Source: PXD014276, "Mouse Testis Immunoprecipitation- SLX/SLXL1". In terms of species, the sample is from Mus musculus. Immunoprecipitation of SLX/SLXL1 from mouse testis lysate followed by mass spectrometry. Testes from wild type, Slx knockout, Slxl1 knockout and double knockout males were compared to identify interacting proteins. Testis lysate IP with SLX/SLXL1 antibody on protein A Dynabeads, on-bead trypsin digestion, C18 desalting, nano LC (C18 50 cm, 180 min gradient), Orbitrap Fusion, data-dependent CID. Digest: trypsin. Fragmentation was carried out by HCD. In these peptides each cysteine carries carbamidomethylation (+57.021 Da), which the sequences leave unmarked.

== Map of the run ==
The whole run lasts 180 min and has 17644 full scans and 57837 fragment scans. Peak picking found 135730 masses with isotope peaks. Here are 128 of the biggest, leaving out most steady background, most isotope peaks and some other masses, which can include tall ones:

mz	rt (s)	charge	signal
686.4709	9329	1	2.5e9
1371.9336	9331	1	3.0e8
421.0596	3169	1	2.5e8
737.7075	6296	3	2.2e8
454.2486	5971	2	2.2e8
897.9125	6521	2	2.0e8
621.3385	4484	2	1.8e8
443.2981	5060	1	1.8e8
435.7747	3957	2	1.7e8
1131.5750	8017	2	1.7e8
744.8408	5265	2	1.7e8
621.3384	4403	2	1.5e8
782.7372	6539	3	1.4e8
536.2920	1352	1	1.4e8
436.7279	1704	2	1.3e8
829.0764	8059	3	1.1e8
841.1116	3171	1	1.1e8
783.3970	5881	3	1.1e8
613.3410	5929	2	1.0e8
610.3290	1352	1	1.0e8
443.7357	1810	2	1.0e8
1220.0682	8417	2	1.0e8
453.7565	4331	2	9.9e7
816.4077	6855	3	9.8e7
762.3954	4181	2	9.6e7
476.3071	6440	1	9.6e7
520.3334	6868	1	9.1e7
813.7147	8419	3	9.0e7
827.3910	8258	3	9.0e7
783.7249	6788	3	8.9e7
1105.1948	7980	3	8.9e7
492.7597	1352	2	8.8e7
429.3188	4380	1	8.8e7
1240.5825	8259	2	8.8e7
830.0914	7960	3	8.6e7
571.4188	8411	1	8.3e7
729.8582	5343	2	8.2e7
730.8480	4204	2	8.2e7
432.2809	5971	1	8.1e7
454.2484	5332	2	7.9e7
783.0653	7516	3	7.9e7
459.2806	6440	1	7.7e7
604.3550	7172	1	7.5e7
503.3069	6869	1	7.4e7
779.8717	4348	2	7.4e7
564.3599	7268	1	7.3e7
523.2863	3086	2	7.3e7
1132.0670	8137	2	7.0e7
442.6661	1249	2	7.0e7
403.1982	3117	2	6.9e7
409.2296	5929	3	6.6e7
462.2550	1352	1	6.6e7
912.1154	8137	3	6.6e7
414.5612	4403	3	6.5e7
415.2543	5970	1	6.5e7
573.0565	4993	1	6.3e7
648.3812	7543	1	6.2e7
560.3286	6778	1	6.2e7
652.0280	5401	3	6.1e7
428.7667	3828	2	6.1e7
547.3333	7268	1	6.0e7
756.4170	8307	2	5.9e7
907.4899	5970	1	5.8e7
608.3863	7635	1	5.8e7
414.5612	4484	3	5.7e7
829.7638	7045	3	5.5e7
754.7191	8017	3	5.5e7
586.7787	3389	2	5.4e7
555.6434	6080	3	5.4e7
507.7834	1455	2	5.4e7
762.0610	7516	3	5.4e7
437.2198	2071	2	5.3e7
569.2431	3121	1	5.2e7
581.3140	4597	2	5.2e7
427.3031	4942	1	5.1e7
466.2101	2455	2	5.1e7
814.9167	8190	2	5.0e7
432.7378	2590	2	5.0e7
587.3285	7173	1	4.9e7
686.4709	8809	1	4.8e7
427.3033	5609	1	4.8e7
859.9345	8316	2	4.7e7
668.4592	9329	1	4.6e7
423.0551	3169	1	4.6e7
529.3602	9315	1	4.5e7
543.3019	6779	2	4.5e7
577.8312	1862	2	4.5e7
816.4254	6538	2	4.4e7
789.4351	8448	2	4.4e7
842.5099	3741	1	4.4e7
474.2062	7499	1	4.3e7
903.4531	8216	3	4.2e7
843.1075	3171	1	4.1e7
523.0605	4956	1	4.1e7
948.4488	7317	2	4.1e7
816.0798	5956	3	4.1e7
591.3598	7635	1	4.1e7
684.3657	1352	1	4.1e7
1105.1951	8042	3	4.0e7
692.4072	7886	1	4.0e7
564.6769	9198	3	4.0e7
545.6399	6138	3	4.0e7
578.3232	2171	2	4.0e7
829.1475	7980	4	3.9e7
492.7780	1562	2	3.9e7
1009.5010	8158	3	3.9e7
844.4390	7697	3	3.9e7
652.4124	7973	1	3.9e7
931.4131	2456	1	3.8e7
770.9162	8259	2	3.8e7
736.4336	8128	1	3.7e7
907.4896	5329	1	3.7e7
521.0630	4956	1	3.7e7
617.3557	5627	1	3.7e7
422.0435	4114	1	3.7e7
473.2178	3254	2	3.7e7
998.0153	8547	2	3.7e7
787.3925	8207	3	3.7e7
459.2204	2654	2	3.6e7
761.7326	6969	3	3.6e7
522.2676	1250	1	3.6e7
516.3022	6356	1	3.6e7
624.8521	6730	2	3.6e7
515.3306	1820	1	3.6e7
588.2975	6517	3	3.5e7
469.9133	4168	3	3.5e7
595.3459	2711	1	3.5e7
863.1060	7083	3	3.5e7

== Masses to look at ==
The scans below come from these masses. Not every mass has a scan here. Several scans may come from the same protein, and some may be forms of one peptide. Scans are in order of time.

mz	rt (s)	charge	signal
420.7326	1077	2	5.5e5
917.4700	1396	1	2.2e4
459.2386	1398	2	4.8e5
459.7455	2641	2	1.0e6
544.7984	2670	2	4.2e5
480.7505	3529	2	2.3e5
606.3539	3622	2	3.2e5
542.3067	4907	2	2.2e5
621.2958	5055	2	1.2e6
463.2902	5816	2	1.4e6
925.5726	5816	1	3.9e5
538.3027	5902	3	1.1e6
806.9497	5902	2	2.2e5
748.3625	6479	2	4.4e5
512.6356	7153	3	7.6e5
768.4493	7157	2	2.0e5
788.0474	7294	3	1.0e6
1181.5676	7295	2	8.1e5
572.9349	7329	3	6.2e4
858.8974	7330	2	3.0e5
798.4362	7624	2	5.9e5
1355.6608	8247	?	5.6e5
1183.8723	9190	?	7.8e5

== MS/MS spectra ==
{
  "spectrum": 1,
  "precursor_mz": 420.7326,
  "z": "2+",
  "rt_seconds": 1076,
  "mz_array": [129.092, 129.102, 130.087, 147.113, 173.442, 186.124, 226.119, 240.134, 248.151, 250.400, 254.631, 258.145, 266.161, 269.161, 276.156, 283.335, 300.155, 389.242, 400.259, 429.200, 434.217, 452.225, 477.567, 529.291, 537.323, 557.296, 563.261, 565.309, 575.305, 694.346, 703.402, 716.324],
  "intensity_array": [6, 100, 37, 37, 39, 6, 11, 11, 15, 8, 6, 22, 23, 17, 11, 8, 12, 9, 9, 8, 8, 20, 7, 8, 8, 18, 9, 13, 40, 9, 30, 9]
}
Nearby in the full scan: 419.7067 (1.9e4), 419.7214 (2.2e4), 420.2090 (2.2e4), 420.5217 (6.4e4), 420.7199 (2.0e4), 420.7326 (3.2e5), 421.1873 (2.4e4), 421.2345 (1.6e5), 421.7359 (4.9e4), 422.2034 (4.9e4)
Peptide call: HKGELEK
Posterior probability: 0.99
Close rivals: -
Source protein: Cancer-associated gene 1 protein homolog (Cage1, Q5IR70)
Peak identities: 129.102 y1-H2O, 575.305 y5, 147.113 y1, 130.087 y1-NH3, 703.402 y6, 266.161 b2, 258.145 y2-H2O, 452.225 b4, 557.296 y5-H2O, 248.151 b2-H2O, 565.309 b5, 300.155 int GEL, 276.156 y2, 694.346 b6, 389.242 y3, 434.217 b4-H2O, 429.200 int GELE, 186.124 int KG

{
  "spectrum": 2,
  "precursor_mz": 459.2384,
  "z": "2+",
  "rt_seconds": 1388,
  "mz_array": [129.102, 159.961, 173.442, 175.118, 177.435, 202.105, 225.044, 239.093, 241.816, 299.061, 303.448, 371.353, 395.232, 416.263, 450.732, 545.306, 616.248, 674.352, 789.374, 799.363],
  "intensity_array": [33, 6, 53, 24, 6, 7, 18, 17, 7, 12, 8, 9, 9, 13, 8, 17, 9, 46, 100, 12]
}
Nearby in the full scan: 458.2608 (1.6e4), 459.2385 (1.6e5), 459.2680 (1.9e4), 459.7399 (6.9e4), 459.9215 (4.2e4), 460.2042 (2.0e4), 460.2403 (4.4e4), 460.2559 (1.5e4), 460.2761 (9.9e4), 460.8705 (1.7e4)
Peptide call: KDEELQR
Posterior probability: 0.99
Close rivals: -
Source protein: Cancer-associated gene 1 protein homolog (Cage1, Q5IR70)
Peak identities: 789.374 y6, 674.352 y5, 175.118 y1, 545.306 y4, 416.263 y3, 450.732 p-NH3++

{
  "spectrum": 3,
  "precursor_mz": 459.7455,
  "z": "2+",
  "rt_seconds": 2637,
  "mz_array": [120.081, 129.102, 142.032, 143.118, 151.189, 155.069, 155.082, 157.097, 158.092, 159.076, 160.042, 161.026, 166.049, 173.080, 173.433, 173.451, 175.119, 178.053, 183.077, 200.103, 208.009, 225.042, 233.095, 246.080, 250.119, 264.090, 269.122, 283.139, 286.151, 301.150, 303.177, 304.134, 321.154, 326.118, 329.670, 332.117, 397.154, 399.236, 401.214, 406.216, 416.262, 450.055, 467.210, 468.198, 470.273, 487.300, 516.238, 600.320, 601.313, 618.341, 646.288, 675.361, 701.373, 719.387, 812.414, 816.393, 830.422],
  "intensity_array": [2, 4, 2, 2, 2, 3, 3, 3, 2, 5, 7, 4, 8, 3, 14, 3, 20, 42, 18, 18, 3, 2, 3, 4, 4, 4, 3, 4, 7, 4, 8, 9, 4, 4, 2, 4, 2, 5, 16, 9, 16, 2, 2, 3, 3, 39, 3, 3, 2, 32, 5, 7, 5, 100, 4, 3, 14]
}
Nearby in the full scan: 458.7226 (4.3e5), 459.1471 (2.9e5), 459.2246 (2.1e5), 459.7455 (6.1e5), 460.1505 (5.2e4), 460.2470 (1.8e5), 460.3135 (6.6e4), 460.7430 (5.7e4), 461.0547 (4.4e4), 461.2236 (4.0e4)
Peptide call: AQTMALQR
Posterior probability: 0.99
Close rivals: -
Source protein: Cancer-associated gene 1 protein homolog (Cage1, Q5IR70)
Peak identities: 719.387 y6, 487.300 y4, 618.341 y5, 175.119 y1, 183.077 b2-NH3, 200.103 b2, 416.262 y3, 830.422 y7-NH3, 304.134 int TMA, 303.177 y2, 286.151 y2-NH3, 701.373 y6-H2O, 399.236 y3-NH3, 301.150 b3, 283.139 b3-H2O, 470.273 y4-NH3, 233.095 int TM, 601.313 y5-NH3, 158.092 y1-NH3

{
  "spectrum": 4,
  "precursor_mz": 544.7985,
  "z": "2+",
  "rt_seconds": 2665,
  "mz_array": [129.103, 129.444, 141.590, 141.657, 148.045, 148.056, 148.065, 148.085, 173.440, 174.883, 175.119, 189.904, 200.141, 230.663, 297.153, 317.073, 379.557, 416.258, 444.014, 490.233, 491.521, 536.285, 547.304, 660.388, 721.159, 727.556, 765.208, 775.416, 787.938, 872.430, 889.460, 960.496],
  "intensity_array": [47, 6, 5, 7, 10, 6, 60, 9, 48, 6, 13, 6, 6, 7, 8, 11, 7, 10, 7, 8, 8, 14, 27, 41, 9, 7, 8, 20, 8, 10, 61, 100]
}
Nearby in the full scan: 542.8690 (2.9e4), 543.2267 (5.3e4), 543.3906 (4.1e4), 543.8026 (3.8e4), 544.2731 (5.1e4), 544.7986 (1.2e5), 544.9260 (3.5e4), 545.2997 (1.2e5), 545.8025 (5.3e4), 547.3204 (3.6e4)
Peptide call: KANDIMLQR
Posterior probability: 0.99
Close rivals: -
Source protein: Cancer-associated gene 1 protein homolog (Cage1, Q5IR70)
Peak identities: 960.496 y8, 889.460 y7, 660.388 y5, 547.304 y4, 775.416 y6, 536.285 p-NH3++, 175.119 y1, 872.430 y7-NH3, 416.258 y3, 297.153 b3-NH3, 200.141 b2

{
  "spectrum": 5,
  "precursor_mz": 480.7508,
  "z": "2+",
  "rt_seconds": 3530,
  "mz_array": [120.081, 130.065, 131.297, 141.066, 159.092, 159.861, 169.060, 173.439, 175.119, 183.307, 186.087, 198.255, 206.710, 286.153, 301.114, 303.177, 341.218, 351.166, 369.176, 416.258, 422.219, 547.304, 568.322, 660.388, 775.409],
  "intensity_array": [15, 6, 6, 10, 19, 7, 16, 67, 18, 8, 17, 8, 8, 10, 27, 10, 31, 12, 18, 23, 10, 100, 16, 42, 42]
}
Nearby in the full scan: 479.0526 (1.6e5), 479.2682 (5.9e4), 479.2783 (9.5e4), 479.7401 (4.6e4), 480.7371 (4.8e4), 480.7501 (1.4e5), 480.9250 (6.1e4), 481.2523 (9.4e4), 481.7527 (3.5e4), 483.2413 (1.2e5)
Relative to scan 4, the neutral mass is about 128.10 Da lighter. Shared peaks include that scan's y1, y3, y4, y5 and y6.
Peptide call: ANDIMLQR
Posterior probability: 0.99
Close rivals: -
Source protein: Cancer-associated gene 1 protein homolog (Cage1, Q5IR70)
Peak identities: 547.304 y4, 660.388 y5, 775.409 y6, 301.114 b3, 416.258 y3, 175.119 y1, 186.087 b2, 169.060 b2-NH3, 286.153 y2-NH3, 303.177 y2

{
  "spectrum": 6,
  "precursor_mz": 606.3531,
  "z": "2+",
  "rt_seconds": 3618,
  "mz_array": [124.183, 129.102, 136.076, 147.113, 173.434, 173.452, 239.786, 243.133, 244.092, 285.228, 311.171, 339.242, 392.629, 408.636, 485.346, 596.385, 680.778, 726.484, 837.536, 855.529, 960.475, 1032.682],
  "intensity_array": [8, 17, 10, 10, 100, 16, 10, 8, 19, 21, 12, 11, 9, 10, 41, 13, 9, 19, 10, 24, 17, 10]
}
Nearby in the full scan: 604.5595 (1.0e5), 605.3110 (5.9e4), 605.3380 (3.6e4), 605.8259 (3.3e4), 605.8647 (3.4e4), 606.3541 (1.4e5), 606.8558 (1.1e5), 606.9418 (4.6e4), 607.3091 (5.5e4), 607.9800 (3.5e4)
Peptide call: ENLELQPLKK
Posterior probability: 0.99
Close rivals: -
Source protein: Cancer-associated gene 1 protein homolog (Cage1, Q5IR70)
Peak identities: 485.346 y4, 855.529 y7, 244.092 b2, 726.484 y6, 129.102 y1-H2O, 147.113 y1

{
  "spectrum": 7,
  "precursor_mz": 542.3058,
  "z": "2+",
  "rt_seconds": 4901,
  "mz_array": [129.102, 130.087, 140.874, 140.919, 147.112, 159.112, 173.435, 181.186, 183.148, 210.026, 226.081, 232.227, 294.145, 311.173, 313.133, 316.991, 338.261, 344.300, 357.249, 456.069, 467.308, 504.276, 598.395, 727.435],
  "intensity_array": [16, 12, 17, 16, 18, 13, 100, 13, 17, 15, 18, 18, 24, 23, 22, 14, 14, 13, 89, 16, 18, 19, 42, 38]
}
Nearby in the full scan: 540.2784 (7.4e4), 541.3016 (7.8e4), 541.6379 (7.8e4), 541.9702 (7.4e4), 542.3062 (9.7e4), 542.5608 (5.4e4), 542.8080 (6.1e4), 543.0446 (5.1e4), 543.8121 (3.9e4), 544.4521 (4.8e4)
Compared with scan 6, the neutral mass is about 128.09 Da lighter. The peaks in common include scan 6's y1. Shifted by that mass: scan 6's y4 to 357.249 (y3 here), y6 to 598.395 (y5 here), y7 to 727.435 (y6 here).
Peptide call: ENLELQPLK
Posterior probability: 0.90
Close rivals: -
Source protein: Cancer-associated gene 1 protein homolog (Cage1, Q5IR70)
Peak identities: 357.249 y3, 598.395 y5, 727.435 y6, 147.112 y1, 226.081 b2-H2O, 129.102 y1-H2O, 130.087 y1-NH3

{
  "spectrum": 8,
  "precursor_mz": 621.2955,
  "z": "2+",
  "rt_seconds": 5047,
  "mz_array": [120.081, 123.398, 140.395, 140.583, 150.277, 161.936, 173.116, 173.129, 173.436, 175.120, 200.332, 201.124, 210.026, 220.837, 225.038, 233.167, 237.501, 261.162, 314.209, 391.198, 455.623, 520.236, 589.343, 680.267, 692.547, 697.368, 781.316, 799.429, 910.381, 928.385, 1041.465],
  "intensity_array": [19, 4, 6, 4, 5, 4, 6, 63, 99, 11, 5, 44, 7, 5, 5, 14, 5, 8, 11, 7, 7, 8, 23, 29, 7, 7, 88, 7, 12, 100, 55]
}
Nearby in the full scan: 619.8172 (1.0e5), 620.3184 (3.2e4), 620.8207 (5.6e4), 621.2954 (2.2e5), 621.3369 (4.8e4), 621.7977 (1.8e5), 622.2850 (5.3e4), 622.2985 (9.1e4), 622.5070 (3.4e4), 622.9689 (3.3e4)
Peptide call: SLLFTCESER
Posterior probability: 0.99
Close rivals: -
Source protein: Cancer-associated gene 1 protein homolog (Cage1, Q5IR70)
Peak identities: 928.385 y7, 781.316 y6, 173.129 a2, 1041.465 y8, 201.124 b2, 680.267 y5, 120.081 Imm-F, 233.167 int LF-CO, 910.381 y7-H2O, 175.120 y1, 314.209 b3, 520.236 y4, 261.162 int LF, 391.198 y3

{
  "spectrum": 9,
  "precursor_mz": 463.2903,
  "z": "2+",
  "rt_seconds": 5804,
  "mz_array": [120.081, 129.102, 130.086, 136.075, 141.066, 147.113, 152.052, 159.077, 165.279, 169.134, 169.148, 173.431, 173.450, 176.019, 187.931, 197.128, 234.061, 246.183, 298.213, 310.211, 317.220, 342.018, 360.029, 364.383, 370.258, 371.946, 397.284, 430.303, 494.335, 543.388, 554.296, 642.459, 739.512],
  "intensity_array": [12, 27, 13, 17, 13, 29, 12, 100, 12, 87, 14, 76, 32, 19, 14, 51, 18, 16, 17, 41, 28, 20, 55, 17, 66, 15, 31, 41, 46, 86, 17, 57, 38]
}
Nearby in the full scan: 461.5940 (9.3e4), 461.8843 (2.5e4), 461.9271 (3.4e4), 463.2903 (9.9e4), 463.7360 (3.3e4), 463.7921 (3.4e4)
Peptide call: DAPVLLAVK
Posterior probability: 0.99
Close rivals: -
Source protein: Cancer-associated gene 1 protein homolog (Cage1, Q5IR70)
Peak identities: 159.077 a2, 169.134 int PV-CO, 543.388 y5, 370.258 y7++, 642.459 y6, 197.128 int PV, 494.335 int PVLLA, 430.303 y4, 310.211 int PVL, 739.512 y7, 397.284 int VLLA, 147.113 y1, 317.220 y3, 129.102 y1-H2O, 298.213 int LLA, 246.183 y2, 130.086 y1-NH3

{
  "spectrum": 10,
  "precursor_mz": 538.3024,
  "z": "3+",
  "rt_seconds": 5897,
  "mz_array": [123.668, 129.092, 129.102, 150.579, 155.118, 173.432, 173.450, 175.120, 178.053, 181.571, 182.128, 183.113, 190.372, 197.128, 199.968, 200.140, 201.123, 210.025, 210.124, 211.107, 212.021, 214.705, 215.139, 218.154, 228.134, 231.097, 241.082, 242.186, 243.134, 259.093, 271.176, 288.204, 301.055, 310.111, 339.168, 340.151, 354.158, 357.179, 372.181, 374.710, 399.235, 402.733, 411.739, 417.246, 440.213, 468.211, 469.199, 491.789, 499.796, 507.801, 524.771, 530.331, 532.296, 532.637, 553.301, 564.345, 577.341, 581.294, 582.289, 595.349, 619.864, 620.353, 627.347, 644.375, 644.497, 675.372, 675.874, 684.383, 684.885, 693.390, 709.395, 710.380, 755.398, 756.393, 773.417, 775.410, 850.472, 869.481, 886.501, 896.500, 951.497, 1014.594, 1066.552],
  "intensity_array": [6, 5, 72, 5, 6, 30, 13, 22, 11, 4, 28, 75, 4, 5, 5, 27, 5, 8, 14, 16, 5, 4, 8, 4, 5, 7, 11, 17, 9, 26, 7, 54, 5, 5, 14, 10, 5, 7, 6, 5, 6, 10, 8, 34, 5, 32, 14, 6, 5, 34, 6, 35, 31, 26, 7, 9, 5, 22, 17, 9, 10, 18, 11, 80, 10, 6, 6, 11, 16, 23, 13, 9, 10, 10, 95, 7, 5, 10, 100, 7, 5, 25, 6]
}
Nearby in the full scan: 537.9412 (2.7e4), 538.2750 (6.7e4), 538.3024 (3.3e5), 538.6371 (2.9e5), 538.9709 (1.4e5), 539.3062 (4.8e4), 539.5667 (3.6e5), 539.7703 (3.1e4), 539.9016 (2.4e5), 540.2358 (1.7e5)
Peptide call: QVEELKLENLELR
Posterior probability: 0.99
Close rivals: -
Source protein: Cancer-associated gene 1 protein homolog (Cage1, Q5IR70)
Peak identities: 886.501 y7, 773.417 y6, 644.375 y5, 288.204 y2, 530.331 y4, 417.246 y3, 507.801 y8++, 468.211 b4-H2O, 532.296 p-H2O+++, 200.140 a2, 259.093 int EE, 1014.594 y8, 693.390 y11++, 581.294 b5-H2O, 175.120 y1, 620.353 y10-NH3++, 242.186 int LK, 684.885 y11-H2O++ isotope, 211.107 b2-NH3, 469.199 b4-NH3, 339.168 b3-H2O, 210.124 b2-H2O, 709.395 b6-H2O, 684.383 y11-H2O++, 627.347 y5-NH3, 241.082 int EE-H2O, 619.864 y10-H2O++, 756.393 y6-NH3, 340.151 b3-NH3, 755.398 y6-H2O, 869.481 y7-NH3, 243.134 int EL, 710.380 b6-NH3, 564.345 y9++, 411.739 b7-H2O++, 215.139 int EL-CO, 271.176 y2-NH3, 231.097 int EE-CO, 357.179 b3, 399.235 y3-H2O, 1066.552 b9-NH3, 228.134 b2

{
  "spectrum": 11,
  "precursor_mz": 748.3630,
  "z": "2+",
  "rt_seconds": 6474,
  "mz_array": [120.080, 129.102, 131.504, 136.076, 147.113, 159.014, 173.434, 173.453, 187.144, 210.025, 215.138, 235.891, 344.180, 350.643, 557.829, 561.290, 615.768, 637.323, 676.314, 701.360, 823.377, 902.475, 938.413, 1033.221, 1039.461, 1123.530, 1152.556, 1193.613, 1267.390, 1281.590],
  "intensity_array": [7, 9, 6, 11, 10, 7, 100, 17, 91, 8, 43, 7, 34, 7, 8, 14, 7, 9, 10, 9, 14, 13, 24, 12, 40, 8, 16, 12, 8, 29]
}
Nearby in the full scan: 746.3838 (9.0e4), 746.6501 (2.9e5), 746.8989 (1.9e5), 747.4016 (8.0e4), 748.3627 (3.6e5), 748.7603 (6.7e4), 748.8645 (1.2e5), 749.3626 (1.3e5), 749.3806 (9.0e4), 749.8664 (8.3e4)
Peptide call: TIEITDFDADEVK
Posterior probability: 0.99
Close rivals: -
Source protein: Cancer-associated gene 1 protein homolog (Cage1, Q5IR70)
Peak identities: 187.144 a2, 215.138 b2, 1039.461 y9, 344.180 b3, 1281.590 y11, 938.413 y8, 1152.556 y10, 561.290 y5, 823.377 y7, 147.113 y1, 676.314 y6, 129.102 y1-H2O, 120.080 Imm-F

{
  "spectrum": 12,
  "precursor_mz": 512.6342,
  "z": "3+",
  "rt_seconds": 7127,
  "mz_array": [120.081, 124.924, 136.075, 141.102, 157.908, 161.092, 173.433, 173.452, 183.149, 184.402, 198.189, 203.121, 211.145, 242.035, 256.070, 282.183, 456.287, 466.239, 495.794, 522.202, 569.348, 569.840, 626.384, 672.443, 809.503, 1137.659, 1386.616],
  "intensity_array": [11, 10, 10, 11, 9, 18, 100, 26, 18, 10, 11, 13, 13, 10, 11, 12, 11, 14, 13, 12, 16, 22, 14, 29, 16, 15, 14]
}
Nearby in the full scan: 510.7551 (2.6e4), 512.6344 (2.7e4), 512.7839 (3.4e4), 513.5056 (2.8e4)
Peptide call: TSPLASGIHSLLALR
Posterior probability: 0.60
Close rivals: something else (confidence 0.40)
Source protein: Cancer-associated gene 1 protein homolog (Cage1, Q5IR70), if the peptide is right
Peak identities: 672.443 y6, 161.092 a2, 809.503 y7, 569.348 y11++, 1137.659 y11, 282.183 int PLA

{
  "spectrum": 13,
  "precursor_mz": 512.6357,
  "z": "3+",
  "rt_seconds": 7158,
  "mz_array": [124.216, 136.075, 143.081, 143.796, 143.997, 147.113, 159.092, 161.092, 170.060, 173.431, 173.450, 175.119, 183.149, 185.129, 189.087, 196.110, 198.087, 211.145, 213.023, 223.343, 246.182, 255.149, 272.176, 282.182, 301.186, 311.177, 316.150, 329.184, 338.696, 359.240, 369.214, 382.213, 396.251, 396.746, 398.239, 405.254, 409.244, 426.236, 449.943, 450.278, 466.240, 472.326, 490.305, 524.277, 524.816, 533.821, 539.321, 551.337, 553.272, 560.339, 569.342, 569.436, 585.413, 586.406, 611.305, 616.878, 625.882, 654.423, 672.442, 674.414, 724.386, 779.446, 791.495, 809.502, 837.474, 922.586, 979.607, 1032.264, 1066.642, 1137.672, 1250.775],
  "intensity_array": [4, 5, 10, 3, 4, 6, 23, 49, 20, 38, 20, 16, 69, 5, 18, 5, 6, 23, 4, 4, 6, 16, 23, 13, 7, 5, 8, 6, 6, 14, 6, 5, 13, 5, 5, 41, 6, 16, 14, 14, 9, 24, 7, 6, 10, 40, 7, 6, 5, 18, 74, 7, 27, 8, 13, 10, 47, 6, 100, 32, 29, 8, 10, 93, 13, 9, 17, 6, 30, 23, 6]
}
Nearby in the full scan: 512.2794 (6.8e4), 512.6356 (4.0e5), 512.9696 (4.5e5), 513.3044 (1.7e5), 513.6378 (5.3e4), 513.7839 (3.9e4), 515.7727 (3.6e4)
Peptide call: TSPLASGIHSLLALR
Posterior probability: 0.99
Close rivals: -
Source protein: Cancer-associated gene 1 protein homolog (Cage1, Q5IR70)
Peak identities: 672.442 y6, 809.502 y7, 569.342 y11++, 183.149 int PL-CO, 161.092 a2, 625.882 y12++, 405.254 y7++, 533.821 y10++, 674.414 y13++, 1066.642 y10, 585.413 y5, 472.326 y4, 1137.672 y11, 211.145 int PL, 189.087 b2, 560.339 y11-H2O++, 979.607 y9, 175.119 y1, 426.236 int PLASG, 450.278 y13+++ isotope, 359.240 y3, 449.943 y13+++, 396.251 y7-H2O++, 282.182 int PLA, 791.495 y7-H2O, 616.878 y12-H2O++, 524.816 y10-H2O++, 922.586 y8, 539.321 int PLASGI, 490.305 y9++, 1250.775 y12, 329.184 int LASG, 654.423 y6-H2O, 369.214 int SPLA, 185.129 int LA, 396.746 y7-NH3++

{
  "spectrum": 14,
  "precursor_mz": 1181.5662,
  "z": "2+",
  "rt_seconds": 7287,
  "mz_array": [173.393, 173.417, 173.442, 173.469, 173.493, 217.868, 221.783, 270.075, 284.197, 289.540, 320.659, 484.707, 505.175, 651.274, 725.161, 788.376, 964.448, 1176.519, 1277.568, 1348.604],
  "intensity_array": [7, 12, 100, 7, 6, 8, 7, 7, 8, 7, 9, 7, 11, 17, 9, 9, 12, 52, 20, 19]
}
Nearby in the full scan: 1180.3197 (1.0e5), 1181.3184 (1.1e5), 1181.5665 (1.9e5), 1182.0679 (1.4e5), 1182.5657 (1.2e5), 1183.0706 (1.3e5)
Peptide call: IGLLTCQDLATPDAELCQESK
Posterior probability: 0.90
Close rivals: -
Source protein: Cancer-associated gene 1 protein homolog (Cage1, Q5IR70)
Peak identities: 1176.519 y10, 1277.568 y11, 1348.604 y12, 651.274 y5, 964.448 y8, 505.175 int TCQD, 284.197 b3

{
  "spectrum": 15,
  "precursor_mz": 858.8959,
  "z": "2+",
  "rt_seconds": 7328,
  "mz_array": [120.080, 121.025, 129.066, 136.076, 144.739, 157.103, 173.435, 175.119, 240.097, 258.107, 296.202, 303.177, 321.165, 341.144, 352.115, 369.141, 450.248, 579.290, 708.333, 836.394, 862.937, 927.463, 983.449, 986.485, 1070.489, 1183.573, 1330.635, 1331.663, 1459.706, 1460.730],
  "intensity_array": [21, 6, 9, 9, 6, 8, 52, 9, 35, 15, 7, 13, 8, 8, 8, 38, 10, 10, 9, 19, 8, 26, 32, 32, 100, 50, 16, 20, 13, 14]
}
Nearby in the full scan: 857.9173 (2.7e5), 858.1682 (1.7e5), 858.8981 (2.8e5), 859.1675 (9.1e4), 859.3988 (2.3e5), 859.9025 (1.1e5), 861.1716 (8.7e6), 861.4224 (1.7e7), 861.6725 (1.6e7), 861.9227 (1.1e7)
Peptide call: EQEFLSFQEEFQR
Posterior probability: 0.99
Close rivals: -
Source protein: Cancer-associated gene 1 protein homolog (Cage1, Q5IR70)
Peak identities: 1070.489 y8, 1183.573 y9, 369.141 b3-H2O, 240.097 b2-H2O, 983.449 y7, 120.080 Imm-F, 836.394 y6, 1330.635 y10, 258.107 b2, 1459.706 y11, 303.177 y2, 450.248 y3, 579.290 y4, 175.119 y1, 708.333 y5

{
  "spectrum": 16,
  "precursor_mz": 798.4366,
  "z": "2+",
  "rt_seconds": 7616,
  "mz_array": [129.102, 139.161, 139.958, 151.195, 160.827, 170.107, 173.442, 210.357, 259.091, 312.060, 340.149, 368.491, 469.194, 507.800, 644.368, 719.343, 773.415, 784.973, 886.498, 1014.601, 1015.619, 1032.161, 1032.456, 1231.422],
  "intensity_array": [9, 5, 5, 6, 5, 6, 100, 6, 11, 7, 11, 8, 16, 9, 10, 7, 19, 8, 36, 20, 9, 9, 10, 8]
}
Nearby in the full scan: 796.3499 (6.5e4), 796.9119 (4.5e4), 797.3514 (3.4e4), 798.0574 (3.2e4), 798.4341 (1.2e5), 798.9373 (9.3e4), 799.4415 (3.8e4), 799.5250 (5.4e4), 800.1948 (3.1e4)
Compared with scan 10, this peptide measures about 17.03 Da lighter. Shared peaks include scan 10's y5, y6, y7, y8 and y8++. Moved by the same mass: that scan's b3 to 340.149.
Peptide call: [Gln->pyro-Glu]-QVEELKLENLELR
Posterior probability: 0.99
Close rivals: -
Source protein: Cancer-associated gene 1 protein homolog (Cage1, Q5IR70)
Peak identities: 886.498 y7, 1014.601 y8, 773.415 y6, 469.194 b4, 340.149 b3, 644.368 y5, 507.800 y8++

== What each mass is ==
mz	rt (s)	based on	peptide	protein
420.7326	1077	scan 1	HKGELEK	Cage1
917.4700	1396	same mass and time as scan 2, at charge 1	KDEELQR	Cage1
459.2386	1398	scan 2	KDEELQR	Cage1
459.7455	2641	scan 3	AQTMALQR	Cage1
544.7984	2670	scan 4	KANDIMLQR	Cage1
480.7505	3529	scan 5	ANDIMLQR	Cage1
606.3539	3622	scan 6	ENLELQPLKK	Cage1
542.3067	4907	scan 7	ENLELQPLK	Cage1
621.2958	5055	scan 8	SLLFTCESER	Cage1
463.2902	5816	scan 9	DAPVLLAVK	Cage1
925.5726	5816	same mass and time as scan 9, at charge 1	DAPVLLAVK	Cage1
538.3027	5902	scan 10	QVEELKLENLELR	Cage1
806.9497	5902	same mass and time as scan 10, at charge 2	QVEELKLENLELR	Cage1
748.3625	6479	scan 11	TIEITDFDADEVK	Cage1
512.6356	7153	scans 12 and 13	TSPLASGIHSLLALR	Cage1
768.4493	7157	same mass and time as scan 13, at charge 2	TSPLASGIHSLLALR	Cage1
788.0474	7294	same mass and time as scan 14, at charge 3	IGLLTCQDLATPDAELCQESK	Cage1
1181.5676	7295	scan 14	IGLLTCQDLATPDAELCQESK	Cage1
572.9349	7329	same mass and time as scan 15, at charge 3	EQEFLSFQEEFQR	Cage1
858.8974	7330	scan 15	EQEFLSFQEEFQR	Cage1
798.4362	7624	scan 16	[Gln->pyro-Glu]-QVEELKLENLELR	Cage1
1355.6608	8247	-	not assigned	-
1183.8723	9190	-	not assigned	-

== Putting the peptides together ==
- Scans 1, 2, 3, 4, 5, 6, 7, 8, 9, 10, 11, 13, 14, 15 and 16: 14 peptides of Cancer-associated gene 1 protein homolog (Cage1, Q5IR70). These scans cover residues 457-463, 467-473, 490-502, 527-557, 609-663, 702-714 and 718-726 of its 849 residues. Scan 12 may belong here too.